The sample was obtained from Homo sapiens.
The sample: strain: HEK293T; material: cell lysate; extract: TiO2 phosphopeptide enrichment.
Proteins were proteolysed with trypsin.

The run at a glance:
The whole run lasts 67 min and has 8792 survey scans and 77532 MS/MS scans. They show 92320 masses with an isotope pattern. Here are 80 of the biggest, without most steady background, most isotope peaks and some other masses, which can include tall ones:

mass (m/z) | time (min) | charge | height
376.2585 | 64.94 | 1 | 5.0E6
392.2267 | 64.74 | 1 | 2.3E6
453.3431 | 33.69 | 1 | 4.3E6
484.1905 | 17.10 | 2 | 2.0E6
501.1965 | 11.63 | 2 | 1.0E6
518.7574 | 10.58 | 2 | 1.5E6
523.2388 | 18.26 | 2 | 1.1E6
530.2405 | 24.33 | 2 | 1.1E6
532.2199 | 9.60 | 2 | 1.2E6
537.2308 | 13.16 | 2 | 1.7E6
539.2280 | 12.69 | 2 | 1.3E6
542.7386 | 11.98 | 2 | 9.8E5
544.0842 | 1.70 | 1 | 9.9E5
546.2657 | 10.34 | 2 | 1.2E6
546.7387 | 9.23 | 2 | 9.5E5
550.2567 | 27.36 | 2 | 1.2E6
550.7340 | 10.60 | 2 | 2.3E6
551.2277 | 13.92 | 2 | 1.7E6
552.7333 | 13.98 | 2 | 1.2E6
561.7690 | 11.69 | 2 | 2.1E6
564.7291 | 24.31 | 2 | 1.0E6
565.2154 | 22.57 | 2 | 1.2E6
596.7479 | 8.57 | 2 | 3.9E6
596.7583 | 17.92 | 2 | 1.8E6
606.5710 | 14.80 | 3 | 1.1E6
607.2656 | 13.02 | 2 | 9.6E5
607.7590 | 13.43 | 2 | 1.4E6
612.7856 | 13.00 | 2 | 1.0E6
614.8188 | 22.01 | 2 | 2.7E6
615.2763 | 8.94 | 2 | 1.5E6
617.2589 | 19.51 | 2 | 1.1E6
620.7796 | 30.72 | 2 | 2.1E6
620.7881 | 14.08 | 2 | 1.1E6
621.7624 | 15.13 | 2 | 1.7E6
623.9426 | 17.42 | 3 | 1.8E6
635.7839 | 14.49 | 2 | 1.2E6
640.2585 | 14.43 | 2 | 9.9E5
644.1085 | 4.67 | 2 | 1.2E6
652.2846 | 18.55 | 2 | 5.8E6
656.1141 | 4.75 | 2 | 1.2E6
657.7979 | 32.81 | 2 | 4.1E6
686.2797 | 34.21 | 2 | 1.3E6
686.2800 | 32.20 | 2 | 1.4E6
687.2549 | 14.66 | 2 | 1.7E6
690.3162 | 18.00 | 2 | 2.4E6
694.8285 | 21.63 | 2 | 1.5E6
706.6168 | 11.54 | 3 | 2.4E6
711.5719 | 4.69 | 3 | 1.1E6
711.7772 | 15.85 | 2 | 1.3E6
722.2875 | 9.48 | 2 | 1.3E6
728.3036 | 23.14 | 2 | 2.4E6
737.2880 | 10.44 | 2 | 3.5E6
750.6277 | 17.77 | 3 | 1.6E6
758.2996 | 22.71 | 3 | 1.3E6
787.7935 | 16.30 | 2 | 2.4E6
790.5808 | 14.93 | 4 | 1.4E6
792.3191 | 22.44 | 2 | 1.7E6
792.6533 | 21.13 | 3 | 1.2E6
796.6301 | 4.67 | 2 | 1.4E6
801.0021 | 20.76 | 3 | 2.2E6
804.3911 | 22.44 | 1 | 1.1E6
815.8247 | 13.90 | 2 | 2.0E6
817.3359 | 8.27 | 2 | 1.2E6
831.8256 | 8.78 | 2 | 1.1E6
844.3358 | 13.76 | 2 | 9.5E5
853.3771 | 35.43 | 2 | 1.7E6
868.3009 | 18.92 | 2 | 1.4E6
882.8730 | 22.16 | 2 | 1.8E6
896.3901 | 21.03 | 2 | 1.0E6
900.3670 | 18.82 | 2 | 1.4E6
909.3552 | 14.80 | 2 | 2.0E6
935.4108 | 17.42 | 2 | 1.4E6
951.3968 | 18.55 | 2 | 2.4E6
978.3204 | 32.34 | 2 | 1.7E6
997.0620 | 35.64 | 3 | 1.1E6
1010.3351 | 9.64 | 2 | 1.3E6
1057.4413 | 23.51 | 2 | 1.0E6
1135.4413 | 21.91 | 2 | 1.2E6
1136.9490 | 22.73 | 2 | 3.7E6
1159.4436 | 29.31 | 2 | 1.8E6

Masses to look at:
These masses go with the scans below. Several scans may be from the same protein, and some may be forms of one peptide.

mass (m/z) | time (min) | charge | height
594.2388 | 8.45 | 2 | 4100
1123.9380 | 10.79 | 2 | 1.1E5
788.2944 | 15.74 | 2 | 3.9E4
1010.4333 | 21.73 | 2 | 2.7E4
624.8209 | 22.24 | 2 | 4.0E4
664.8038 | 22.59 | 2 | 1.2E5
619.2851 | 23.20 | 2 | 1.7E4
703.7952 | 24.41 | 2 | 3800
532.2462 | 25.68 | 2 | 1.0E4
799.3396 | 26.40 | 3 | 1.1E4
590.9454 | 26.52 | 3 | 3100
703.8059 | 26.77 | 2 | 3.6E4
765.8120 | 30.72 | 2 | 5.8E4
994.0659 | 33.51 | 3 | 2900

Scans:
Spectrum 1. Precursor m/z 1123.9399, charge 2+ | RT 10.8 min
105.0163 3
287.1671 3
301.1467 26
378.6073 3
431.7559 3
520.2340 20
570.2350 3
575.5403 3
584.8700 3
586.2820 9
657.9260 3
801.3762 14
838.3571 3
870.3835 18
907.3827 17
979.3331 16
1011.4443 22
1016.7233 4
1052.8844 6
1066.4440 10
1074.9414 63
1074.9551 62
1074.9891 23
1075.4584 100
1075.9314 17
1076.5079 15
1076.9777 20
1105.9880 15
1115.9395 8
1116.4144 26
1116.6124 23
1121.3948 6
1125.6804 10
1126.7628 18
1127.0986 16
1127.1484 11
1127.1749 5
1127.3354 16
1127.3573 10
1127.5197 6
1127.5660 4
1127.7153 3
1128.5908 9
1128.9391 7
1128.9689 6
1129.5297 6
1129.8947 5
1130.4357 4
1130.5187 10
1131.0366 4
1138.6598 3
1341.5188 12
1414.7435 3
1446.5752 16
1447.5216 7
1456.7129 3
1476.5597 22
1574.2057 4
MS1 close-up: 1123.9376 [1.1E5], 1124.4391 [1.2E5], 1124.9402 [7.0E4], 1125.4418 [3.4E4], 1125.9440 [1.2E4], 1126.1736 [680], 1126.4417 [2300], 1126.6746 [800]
Identified fragments: 520.2340 is y4 | 907.3827 is y9 | 301.1467 is b3 +KGD | 586.2820 is b6 +VEG | 801.3762 is b8 +SQ | 1476.5597 is y14-H3PO4 | 870.3835 is b9-H3PO4 | 1074.9551 is parent-H3PO4++ | 1075.4584 is parent-H3PO4++ iso1
First choice: KGDVEGSQS(ph)QDEGEGSGESER (confidence 0.70); else KGDVEGSQSQDEGEGS(ph)GESER (confidence 0.10); else KGDVEGSQSQDEGEGSGES(ph)ER (confidence 0.05); else other (confidence 0.15)

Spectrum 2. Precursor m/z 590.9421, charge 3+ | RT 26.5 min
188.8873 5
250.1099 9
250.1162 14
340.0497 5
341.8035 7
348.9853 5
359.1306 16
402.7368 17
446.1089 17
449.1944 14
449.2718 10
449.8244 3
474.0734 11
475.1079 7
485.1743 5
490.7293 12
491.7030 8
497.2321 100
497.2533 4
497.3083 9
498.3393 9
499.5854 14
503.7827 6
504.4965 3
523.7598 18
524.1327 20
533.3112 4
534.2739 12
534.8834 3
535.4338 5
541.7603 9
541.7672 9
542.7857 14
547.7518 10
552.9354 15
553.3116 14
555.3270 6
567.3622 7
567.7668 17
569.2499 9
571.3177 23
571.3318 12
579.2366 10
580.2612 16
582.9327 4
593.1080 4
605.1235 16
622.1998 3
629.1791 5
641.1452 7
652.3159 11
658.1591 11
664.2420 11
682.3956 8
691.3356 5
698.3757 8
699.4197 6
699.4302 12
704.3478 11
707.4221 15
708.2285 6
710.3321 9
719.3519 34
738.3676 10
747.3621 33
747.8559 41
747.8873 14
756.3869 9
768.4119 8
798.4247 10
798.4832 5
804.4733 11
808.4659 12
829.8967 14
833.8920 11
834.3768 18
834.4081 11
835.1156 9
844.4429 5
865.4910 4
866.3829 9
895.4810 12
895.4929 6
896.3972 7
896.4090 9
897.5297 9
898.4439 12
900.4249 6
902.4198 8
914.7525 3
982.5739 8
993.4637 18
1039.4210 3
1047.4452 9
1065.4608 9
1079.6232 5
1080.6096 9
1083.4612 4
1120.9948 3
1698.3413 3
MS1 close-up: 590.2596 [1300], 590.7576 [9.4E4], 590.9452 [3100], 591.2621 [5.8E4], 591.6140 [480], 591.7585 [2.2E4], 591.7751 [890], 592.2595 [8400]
Identified fragments: nothing assigned
First choice: no reliable match

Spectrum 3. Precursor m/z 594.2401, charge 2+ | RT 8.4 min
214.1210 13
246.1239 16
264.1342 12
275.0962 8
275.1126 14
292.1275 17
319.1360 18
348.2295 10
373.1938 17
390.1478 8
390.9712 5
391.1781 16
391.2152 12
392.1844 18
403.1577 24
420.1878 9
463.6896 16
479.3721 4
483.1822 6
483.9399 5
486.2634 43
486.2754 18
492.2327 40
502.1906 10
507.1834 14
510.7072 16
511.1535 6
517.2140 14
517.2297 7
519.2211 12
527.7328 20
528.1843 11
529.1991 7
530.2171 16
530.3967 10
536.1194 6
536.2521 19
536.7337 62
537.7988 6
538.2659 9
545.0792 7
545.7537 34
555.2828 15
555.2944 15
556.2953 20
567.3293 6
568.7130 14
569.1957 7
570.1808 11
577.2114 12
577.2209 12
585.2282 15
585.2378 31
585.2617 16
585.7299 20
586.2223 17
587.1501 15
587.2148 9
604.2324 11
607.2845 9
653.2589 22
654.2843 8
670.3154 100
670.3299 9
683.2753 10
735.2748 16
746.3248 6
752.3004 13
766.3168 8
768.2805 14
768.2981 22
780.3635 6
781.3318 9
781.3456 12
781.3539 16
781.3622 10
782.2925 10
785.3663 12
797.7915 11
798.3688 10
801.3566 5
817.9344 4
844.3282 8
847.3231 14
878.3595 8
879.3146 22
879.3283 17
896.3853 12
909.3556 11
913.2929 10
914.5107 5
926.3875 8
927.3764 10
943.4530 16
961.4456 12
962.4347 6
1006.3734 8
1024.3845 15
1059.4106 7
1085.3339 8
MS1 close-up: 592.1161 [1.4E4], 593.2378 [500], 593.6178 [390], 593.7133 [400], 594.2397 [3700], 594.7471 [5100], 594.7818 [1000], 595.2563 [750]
Identified fragments: 486.2634 is y4 | 653.2589 is y5 +S(ph) | 768.2981 is y6 +D | 1059.4106 is y8 +YQ | 530.2171 is y8++ | 292.1275 is b2 +QY | 420.1878 is b3 +Q | 913.2929 is b7 | 555.2828 is y5-H3PO4 | 670.3154 is y6-H3PO4 | 798.3688 is y7-H3PO4 | 879.3283 is y7-NH3 | 961.4456 is y8-H3PO4 | 403.1577 is b3-NH3 | 517.2140 is b4-H2O | 604.2324 is b5-H3PO4 | 264.1342 is a2 | 585.2378 is parent-H2O++ | 585.7299 is parent-NH3++
First choice: QYQDS(ph)PNQK (confidence 0.99)

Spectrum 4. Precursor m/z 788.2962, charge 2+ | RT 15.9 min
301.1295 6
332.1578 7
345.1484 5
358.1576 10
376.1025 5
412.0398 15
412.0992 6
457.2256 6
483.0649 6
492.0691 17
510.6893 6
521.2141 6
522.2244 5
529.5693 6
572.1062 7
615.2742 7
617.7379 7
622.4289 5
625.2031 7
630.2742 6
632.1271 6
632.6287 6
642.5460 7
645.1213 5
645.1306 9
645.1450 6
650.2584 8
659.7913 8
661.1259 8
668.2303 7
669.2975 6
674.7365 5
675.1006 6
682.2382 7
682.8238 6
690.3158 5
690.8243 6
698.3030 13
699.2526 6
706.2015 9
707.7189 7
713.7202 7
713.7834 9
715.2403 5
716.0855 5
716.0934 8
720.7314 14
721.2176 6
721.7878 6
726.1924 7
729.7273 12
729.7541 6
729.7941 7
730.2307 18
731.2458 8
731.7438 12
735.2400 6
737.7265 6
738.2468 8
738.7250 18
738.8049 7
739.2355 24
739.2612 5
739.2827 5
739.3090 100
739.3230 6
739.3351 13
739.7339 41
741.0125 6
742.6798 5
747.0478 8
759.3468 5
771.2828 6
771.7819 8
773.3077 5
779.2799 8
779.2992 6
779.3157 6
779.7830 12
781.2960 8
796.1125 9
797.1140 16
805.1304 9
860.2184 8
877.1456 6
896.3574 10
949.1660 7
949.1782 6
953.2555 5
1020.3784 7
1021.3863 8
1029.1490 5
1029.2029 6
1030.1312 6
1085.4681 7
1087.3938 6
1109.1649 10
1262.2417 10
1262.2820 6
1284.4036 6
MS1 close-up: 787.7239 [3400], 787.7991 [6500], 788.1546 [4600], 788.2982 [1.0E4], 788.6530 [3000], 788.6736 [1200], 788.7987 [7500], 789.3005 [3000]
Identified fragments: 521.2141 is y5 | 650.2584 is y6 +E | 779.2992 is y7 +E | 731.2458 is y13++ | 358.1576 is b3 +IED | 457.2256 is b4 +V | 1284.4036 is b11 | 510.6893 is y10-H3PO4++ | 617.7379 is y12-H3PO4++ | 731.7438 is y13++ iso1
First choice: IEDVGS(ph)DEEDDSGK as its M+1 isotope (confidence 0.90)

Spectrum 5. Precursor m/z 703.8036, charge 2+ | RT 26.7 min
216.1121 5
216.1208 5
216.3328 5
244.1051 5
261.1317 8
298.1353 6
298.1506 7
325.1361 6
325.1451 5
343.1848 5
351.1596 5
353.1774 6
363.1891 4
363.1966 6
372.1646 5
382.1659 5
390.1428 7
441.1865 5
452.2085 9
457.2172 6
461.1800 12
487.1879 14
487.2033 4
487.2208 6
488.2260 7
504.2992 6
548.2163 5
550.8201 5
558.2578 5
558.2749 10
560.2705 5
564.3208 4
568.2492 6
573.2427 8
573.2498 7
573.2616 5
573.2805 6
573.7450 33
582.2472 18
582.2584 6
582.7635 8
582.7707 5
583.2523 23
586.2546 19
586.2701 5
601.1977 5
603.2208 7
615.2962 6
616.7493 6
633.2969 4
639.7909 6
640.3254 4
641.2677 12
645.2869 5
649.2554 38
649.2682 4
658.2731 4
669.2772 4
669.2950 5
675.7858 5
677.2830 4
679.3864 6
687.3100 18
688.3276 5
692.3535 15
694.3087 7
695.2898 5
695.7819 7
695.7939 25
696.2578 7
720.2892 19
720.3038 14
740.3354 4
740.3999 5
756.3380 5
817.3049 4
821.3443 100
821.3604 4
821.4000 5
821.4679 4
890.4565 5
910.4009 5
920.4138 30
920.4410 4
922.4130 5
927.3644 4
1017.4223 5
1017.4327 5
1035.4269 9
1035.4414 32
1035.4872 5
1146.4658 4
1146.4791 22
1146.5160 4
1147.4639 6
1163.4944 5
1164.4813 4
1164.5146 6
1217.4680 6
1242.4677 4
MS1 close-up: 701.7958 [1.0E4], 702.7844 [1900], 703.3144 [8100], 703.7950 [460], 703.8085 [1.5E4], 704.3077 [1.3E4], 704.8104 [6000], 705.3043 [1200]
Identified fragments: 390.1428 is y2 +Y(ph)K | 461.1800 is y3 +A | 548.2163 is y4 +S | 649.2554 is y5 +T | 720.2892 is y6 +A | 821.3443 is y7 +T | 920.4138 is y8 +V | 1035.4414 is y9 +D | 1163.4944 is y10 +Q | 582.2472 is y10++ | 244.1051 is b2 +GW | 372.1646 is b3 +Q | 487.1879 is b4 +D | 586.2546 is b5 +V | 687.3100 is b6 +T | 1017.4327 is y9-H2O | 1146.4658 is y10-NH3 | 573.2498 is y10-H2O++ | 573.7450 is y10-NH3++ | 568.2492 is b5-H2O | 669.2950 is b6-H2O | 740.3354 is b7-H2O | 1242.4677 is b11-H2O | 216.1121 is a2 | 695.2898 is parent-NH3++
First choice: GWQDVTATSAY(ph)K (confidence 0.99)

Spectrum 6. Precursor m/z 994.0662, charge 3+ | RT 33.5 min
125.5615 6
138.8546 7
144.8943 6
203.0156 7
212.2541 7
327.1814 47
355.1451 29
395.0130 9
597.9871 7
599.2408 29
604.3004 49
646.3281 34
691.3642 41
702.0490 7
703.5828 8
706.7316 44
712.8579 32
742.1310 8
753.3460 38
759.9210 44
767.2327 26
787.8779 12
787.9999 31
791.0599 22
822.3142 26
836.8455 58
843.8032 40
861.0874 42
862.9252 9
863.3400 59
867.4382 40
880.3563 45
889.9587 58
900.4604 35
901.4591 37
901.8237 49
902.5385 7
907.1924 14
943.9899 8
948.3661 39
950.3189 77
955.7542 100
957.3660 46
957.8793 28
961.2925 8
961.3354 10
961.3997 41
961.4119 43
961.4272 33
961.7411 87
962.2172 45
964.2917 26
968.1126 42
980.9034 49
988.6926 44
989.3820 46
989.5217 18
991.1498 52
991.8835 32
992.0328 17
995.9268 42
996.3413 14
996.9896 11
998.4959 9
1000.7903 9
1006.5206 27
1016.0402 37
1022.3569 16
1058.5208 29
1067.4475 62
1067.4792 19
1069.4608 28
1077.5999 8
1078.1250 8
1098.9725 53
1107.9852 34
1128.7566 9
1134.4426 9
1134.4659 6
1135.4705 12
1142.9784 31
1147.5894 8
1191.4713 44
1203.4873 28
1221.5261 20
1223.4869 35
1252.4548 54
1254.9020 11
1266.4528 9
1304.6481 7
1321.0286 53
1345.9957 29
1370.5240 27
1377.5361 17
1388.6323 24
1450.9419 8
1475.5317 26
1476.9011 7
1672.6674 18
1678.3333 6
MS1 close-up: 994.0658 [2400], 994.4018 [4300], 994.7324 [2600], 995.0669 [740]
Identified fragments: nothing assigned
First choice: no reliable match

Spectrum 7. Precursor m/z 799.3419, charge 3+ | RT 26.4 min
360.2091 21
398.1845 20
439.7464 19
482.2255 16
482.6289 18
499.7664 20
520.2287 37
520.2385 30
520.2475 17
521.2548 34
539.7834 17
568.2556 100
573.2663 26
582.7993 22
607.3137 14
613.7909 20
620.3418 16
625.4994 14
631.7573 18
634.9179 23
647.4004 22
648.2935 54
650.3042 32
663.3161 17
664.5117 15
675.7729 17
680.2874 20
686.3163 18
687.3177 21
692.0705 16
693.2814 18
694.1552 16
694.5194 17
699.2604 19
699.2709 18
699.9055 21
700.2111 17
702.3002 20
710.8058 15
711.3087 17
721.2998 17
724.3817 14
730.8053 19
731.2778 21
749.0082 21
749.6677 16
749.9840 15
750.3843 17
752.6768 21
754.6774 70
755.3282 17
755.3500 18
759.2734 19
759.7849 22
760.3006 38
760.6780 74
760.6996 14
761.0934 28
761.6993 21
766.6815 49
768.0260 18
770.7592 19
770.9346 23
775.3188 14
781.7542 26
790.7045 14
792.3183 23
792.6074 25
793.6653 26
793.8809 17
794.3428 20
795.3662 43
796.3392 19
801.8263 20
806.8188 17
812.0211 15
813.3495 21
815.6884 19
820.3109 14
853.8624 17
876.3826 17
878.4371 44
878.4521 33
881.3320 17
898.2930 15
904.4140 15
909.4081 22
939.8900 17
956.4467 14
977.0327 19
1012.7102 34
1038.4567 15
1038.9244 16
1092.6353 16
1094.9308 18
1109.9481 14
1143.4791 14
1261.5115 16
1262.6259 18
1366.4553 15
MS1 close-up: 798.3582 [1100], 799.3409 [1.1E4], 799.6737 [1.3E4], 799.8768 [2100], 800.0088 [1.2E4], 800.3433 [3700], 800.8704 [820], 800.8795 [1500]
Identified fragments: 520.2385 is y4 | 648.2935 is y5 +Q | 795.3662 is y6 +F | 398.1845 is y6++ | 909.4081 is y7 +N | 1038.4567 is y8 +E | 568.2556 is y9++ +P | 759.7849 is y12++ +TS(ph)D | 750.3843 is b6 | 878.4371 is b7 +Q | 1261.5115 is b10 +TS(ph)D | 710.8058 is y12-H3PO4++ | 939.8900 is y15-H2O++ | 482.2255 is b4-H2O | 792.3183 is b13-H2O++ | 766.6815 is parent-H3PO4+++ | 793.6653 is parent-NH3+++ | 711.3087 is y12-H3PO4++ iso1
First choice: ELEQHIQTS(ph)DPENFQSEER (confidence 0.60); else ELEQHIQT(ph)SDPENFQSEER (confidence 0.30)

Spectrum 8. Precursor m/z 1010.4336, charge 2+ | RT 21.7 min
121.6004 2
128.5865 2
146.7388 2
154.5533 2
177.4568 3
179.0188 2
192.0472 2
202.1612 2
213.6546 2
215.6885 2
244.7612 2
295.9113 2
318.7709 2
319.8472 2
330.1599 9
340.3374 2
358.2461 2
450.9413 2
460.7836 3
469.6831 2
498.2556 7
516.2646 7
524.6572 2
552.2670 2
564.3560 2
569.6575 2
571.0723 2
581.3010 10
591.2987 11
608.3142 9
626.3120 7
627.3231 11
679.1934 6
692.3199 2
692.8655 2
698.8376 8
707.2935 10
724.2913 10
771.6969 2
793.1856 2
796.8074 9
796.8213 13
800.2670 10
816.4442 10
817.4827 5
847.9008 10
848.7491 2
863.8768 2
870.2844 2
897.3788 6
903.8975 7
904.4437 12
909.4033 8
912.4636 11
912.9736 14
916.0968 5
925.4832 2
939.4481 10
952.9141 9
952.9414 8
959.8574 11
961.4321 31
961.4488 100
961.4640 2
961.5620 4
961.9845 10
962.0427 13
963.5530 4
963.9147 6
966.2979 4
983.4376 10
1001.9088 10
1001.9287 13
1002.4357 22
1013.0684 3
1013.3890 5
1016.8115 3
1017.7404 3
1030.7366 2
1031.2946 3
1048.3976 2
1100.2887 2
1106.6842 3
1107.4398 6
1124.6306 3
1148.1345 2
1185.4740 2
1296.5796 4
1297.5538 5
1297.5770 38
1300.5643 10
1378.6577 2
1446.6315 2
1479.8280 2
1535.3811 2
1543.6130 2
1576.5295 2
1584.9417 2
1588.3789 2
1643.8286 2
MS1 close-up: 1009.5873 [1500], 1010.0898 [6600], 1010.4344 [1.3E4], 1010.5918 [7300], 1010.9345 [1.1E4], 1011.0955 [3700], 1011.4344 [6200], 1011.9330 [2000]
Identified fragments: 591.2987 is y5 | 816.4442 is y7 +PK | 983.4376 is y8 +S(ph) | 1296.5796 is y11 +PSE | 330.1599 is b3 +VET | 724.2913 is b6 +VS(ph)Q | 498.2556 is b5-H3PO4 | 626.3120 is b6-H3PO4 | 939.4481 is b9-H3PO4 | 1446.6315 is b13-H3PO4 | 961.4488 is parent-H3PO4++ | 1001.9088 is parent-NH3++
First choice: VETVS(ph)QPSES(ph)PKDTIDK (confidence 0.80); else VETVSQPS(ph)ES(ph)PKDTIDK (confidence 0.05); else other (confidence 0.15)

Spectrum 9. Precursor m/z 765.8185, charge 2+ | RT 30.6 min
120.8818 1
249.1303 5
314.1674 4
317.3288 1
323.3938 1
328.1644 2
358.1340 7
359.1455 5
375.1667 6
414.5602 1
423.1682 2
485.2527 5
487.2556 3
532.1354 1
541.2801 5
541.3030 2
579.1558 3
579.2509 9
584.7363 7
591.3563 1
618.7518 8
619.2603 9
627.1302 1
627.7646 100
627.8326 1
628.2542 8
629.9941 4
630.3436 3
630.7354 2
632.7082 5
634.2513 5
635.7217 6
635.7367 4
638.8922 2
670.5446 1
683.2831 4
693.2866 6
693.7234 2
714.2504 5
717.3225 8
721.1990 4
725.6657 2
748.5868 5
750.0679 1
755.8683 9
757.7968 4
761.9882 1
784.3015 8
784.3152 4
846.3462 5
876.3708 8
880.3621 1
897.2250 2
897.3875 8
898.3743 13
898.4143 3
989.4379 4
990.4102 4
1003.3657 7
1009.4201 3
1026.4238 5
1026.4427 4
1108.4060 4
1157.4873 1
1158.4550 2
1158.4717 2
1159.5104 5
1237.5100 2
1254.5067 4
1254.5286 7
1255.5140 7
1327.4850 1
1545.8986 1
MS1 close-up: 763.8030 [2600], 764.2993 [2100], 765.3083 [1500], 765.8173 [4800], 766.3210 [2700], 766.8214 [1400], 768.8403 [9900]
Identified fragments: 541.2801 is y5 | 784.3015 is y6 +Y(ph) | 897.3875 is y7 +L | 1026.4238 is y8 +E | 1157.4873 is y9 +M | 1254.5286 is y10 +P | 627.7646 is y10++ | 634.2513 is b5 | 880.3621 is y7-NH3 | 1009.4201 is y8-NH3 | 1237.5100 is y10-NH3 | 618.7518 is y10-H2O++ | 619.2603 is y10-NH3++ | 683.2831 is y11-H2O++
First choice: FEPMELY(ph)GEHAK (confidence 0.99)

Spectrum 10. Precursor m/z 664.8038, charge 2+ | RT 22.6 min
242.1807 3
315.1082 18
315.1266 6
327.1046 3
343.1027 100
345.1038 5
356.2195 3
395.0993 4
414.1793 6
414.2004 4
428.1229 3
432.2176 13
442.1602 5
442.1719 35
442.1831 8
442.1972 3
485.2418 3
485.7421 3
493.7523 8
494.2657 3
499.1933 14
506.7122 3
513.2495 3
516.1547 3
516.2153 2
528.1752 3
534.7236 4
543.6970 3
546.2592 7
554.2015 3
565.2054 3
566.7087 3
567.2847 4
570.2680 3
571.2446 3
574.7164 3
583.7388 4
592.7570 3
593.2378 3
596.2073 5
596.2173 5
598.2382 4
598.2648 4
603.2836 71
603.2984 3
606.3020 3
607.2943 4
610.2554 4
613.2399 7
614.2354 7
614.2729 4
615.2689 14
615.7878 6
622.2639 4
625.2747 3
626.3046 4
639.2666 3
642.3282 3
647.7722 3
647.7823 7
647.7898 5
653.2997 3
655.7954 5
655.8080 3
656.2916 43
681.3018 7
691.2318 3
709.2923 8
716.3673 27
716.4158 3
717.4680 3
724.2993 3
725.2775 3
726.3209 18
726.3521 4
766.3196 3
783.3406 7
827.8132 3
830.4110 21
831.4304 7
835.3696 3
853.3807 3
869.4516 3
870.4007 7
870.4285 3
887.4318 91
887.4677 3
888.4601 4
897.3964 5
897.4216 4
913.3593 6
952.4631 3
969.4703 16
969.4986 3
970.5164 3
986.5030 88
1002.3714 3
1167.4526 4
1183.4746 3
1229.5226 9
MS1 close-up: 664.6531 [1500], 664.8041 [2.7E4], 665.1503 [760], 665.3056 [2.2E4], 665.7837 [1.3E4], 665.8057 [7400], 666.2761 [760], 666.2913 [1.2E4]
Identified fragments: 432.2176 is y4 | 546.2592 is y5 +N | 603.2836 is y6 +G | 716.3673 is y7 +L | 830.4110 is y8 +N | 887.4318 is y9 +G | 986.5030 is y10 +V | 493.7523 is y10++ | 1229.5226 is y11 +Y(ph) | 615.2689 is y11++ | 343.1027 is b2 +VY(ph) | 442.1719 is b3 +V | 499.1933 is b4 +G | 613.2399 is b5 +N | 726.3209 is b6 +L | 783.3406 is b7 +G | 897.3964 is b8 +N | 870.4007 is y9-NH3 | 969.4703 is y10-NH3 | 485.2418 is y10-NH3++ | 596.2073 is b5-NH3 | 709.2923 is b6-NH3 | 766.3196 is b7-NH3 | 315.1082 is a2 | 414.1793 is a3 | 655.7954 is parent-H2O++ | 656.2916 is parent-NH3++ | 485.7421 is y10-NH3++ iso1
First choice: VY(ph)VGNLGNNGNK (confidence 0.99)

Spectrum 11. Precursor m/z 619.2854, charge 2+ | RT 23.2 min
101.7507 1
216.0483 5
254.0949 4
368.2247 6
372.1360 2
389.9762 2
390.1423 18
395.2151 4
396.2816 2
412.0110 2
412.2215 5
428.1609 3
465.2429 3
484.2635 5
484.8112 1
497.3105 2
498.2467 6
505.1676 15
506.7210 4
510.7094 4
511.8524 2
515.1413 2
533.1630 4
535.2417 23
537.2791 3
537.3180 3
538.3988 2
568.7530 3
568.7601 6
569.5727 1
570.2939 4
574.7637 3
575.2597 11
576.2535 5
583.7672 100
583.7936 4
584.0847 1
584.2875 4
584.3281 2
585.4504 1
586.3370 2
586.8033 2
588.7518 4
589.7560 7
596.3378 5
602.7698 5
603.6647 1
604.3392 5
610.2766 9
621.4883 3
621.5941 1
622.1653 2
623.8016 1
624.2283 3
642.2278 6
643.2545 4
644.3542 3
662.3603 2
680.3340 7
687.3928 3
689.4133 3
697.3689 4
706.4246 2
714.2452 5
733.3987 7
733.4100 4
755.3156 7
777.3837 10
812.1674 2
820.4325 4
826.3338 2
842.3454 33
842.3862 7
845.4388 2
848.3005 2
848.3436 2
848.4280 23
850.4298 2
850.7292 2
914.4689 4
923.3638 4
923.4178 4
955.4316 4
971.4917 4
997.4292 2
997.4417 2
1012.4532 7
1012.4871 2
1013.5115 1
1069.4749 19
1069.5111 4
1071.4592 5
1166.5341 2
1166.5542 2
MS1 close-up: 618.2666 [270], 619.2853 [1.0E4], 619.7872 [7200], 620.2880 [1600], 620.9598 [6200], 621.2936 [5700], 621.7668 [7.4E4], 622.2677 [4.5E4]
Identified fragments: 390.1423 is y2 +Y(ph)K | 505.1676 is y3 +D | 642.2278 is y4 +H | 755.3156 is y5 +L | 842.3454 is y6 +S | 955.4316 is y7 +L | 1012.4532 is y8 +G | 1069.4749 is y9 +G | 535.2417 is y9++ | 1166.5341 is y10 +P | 583.7672 is y10++ | 596.3378 is b7 | 733.3987 is b8 +H | 848.4280 is b9 +D | 624.2283 is y4-H2O | 574.7637 is y10-H2O++ | 575.2597 is y10-NH3++ | 465.2429 is b6-H2O | 820.4325 is a9 | 570.2939 is parent-H3PO4++ | 610.2766 is parent-H2O++ | 412.2215 is internal PGGLS
First choice: APGGLSLHDY(ph)K (confidence 0.99)

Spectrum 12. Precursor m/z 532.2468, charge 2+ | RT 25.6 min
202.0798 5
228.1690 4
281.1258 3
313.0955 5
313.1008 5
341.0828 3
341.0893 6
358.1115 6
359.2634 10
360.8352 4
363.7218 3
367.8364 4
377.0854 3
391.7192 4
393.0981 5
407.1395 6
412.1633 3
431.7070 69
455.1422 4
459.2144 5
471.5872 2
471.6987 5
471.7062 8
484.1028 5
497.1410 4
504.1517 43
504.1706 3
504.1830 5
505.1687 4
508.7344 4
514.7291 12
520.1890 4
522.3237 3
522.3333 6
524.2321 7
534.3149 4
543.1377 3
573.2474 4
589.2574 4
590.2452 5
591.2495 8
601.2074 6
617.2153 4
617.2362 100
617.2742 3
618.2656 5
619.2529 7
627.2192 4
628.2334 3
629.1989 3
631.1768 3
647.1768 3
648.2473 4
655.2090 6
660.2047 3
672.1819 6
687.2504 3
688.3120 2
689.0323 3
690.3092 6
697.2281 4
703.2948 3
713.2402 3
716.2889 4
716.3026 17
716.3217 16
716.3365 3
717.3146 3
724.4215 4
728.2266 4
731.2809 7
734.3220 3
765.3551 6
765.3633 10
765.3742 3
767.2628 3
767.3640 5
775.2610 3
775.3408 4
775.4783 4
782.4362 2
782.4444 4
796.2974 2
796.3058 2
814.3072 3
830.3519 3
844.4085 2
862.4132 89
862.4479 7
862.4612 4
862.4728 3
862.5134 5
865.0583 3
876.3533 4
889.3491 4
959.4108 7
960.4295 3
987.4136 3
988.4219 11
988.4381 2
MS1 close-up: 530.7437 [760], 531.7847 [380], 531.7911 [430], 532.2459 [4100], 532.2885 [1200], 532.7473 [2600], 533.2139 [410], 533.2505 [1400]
Identified fragments: 359.2634 is y3 +IVK | 522.3333 is y4 +Y | 765.3551 is y5 +Y(ph) | 862.4132 is y6 +P | 431.7070 is y6++ | 202.0798 is b2 +SN | 228.1690 is y2-H2O | 959.4108 is y7-NH3 | 281.1258 is b3-H2O | 504.1517 is internal PY(ph)Y | 617.2362 is internal PY(ph)YI | 619.2529 is internal Y(ph)YIV | 716.3026 is internal PY(ph)YIV
First choice: SNPY(ph)YIVK (confidence 0.90); else SNPYY(ph)IVK (confidence 0.05)

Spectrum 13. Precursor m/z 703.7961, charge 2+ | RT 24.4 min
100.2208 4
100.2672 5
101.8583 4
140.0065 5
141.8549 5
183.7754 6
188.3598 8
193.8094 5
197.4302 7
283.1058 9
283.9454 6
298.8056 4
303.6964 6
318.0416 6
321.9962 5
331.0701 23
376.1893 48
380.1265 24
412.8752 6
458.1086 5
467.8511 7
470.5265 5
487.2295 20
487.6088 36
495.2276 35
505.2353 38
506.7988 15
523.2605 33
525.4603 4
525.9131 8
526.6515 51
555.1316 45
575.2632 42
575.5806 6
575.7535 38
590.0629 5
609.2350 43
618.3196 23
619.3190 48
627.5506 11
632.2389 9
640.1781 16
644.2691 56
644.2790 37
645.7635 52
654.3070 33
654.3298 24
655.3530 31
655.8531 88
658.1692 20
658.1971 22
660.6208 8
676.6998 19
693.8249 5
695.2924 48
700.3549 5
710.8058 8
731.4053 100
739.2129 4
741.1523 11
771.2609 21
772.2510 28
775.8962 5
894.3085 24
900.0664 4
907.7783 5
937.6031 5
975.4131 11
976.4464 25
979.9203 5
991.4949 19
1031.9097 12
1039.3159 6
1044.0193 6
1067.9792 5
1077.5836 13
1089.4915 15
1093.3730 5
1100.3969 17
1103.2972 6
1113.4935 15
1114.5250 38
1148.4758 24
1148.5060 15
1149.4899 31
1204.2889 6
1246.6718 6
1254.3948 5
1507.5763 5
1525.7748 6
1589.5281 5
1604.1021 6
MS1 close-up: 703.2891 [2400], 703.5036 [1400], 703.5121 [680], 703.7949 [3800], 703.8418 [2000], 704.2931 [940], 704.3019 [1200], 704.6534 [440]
Identified fragments: 376.1893 is y3 +SNR | 505.2353 is y4 +E | 618.3196 is y5 +L | 731.4053 is y6 +I | 1148.5060 is y9 +SSY(ph) | 487.2295 is y4-H2O | 658.1692 is b5-H2O | 771.2609 is b6-H2O | 695.2924 is parent-NH3++
First choice: EESSY(ph)ILESNR (confidence 0.95)

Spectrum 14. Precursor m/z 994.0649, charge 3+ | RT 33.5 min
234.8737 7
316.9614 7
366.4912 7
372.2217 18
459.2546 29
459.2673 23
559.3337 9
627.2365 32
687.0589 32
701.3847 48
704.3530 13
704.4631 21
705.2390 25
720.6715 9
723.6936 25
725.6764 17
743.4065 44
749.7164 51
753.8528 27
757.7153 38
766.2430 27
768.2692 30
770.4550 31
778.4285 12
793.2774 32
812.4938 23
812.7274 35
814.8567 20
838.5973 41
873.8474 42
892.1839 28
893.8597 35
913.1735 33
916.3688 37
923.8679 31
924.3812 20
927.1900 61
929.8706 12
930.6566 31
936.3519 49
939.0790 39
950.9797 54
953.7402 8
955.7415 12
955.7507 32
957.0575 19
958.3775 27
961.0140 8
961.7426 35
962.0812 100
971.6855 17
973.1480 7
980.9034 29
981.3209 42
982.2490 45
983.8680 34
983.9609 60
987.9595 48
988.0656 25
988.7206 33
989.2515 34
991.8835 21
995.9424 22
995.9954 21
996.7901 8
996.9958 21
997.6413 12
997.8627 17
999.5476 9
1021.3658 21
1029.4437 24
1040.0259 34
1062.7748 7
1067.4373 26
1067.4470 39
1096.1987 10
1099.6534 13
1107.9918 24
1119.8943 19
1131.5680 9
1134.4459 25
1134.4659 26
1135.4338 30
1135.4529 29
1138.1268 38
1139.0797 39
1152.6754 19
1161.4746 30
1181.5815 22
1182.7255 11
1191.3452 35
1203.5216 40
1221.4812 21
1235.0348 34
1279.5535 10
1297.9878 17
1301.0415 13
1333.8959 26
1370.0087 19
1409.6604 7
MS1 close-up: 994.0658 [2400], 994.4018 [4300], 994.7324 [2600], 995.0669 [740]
Identified fragments: 372.2217 is y3 +QPK | 459.2546 is y4 +S | 1067.4470 is y9 | 923.8679 is y16++ | 1107.9918 is y20++ | 766.2430 is b7 | 1021.3658 is b10 +PSA | 1134.4459 is b11 +L | 1221.4812 is b12 +S | 704.3530 is y13-H3PO4++ | 991.8835 is b19-H3PO4++ | 988.0656 is parent-H2O+++ | 1135.4529 is b11 iso1
First choice: S(ph)HSESASPSALSSS(ph)PNNLS(ph)PTGWSQPK (confidence 0.40); else S(ph)HSESASPSALSS(ph)SPNNLS(ph)PTGWSQPK (confidence 0.10); else other (confidence 0.50)

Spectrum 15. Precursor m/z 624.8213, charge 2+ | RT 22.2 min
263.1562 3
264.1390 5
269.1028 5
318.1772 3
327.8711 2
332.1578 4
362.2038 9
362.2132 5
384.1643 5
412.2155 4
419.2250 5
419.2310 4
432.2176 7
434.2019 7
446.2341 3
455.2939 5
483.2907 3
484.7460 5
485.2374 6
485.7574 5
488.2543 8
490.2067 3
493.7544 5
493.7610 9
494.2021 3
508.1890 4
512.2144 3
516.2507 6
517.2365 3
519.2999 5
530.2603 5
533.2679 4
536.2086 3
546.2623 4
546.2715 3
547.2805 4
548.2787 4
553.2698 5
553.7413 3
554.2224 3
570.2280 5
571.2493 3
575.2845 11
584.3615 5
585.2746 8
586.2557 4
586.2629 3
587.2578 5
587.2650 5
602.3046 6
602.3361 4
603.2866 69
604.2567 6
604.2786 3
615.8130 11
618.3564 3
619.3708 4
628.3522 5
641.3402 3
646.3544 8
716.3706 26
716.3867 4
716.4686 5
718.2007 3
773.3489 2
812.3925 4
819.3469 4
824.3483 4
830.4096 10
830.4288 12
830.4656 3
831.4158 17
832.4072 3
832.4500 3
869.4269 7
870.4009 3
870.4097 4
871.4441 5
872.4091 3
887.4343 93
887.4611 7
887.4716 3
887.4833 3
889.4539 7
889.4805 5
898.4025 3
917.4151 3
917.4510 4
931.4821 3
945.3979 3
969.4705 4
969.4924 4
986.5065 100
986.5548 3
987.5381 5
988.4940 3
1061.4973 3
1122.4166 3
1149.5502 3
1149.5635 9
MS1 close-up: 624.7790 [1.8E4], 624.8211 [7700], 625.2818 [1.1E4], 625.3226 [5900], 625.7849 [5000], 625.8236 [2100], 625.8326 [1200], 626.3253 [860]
Relative to scan 10, this peptide measures about 79.97 Da lighter. Recurring here: scan 10's y4, y5, y6, y7, y8, y9, y10 and y10++. Moved by the same mass: scan 10's b3 to 362.2038, b4 to 419.2310, b5 to 533.2679, b6 to 646.3544, y11 to 1149.5635.
Identified fragments: 318.1772 is y3 +GNK | 432.2176 is y4 +N | 546.2623 is y5 +N | 603.2866 is y6 +G | 716.3706 is y7 +L | 830.4096 is y8 +N | 887.4343 is y9 +G | 986.5065 is y10 +V | 493.7544 is y10++ | 1149.5635 is y11 +Y | 575.2845 is y11++ | 362.2038 is b3 +VYV | 419.2310 is b4 +G | 533.2679 is b5 +N | 646.3544 is b6 +L | 988.4940 is b10 | 586.2557 is y6-NH3 | 870.4097 is y9-NH3 | 969.4705 is y10-NH3 | 485.2374 is y10-NH3++ | 516.2507 is b5-NH3 | 628.3522 is b6-H2O | 618.3564 is a6 | 615.8130 is parent-H2O++ | 434.2019 is internal YVGN
First choice: VYVGNLGNNGNK (confidence 0.99)

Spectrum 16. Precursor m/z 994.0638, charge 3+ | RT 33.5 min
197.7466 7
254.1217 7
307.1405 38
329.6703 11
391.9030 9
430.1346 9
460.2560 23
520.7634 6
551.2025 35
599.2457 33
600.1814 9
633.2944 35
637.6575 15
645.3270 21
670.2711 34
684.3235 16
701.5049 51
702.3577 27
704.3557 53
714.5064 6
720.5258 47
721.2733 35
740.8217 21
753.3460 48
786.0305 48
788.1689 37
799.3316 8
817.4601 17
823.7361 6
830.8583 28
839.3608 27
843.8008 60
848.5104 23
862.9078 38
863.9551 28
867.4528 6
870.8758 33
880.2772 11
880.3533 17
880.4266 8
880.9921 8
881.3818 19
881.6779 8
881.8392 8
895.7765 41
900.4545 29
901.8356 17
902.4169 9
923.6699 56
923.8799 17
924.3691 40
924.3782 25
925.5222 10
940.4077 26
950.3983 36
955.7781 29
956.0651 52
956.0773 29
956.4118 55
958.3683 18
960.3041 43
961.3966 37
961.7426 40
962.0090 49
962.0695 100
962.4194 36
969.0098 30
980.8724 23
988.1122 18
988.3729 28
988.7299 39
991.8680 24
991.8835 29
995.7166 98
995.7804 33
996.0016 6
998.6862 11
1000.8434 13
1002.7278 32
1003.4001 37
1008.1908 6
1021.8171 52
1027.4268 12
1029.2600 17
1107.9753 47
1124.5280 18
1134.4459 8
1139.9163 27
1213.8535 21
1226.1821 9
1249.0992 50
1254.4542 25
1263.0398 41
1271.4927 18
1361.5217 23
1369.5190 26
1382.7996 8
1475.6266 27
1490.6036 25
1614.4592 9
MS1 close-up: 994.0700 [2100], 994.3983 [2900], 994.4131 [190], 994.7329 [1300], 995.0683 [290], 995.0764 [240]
Identified fragments: nothing assigned
First choice: no peptide assigned

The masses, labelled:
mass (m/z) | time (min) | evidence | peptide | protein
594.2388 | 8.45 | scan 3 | QYQDS(ph)PNQK | DCP2
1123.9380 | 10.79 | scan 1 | KGDVEGSQS(ph)QDEGEGSGESER (site uncertain) | SMC3
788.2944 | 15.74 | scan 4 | IEDVGS(ph)DEEDDSGK as its M+1 isotope | HSP90AB1 (or a close relative)
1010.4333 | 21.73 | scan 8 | VETVS(ph)QPSES(ph)PKDTIDK (site uncertain) | SCAF11
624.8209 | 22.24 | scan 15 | VYVGNLGNNGNK | SRSF3
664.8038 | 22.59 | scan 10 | VY(ph)VGNLGNNGNK | SRSF3
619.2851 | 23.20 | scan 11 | APGGLSLHDY(ph)K | JUNB
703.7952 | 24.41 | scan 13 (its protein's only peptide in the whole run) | EESSY(ph)ILESNR | RUFY3 (rests on one peptide)
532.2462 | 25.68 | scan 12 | SNPY(ph)YIVK (site uncertain) | SMC3
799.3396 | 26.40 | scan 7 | ELEQHIQTS(ph)DPENFQSEER (site uncertain) | USP47
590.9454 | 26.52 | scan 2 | no label | -
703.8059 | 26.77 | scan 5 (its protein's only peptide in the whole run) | GWQDVTATSAY(ph)K | TPD52 (rests on one peptide)
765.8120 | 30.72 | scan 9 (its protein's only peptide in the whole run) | FEPMELY(ph)GEHAK | ZNF865 (rests on one peptide)
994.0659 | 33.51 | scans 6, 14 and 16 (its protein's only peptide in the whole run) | S(ph)HSESASPSALSSS(ph)PNNLS(ph)PTGWSQPK (only a guess) | RAF1, if the peptide is right (rests on one peptide)

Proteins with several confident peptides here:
- Scans 1 and 12: 2 peptides of Structural maintenance of chromosomes protein 3 (SMC3, Q9UQE7). These scans cover residues 133-140 and 1059-1079 of its 1217 residues.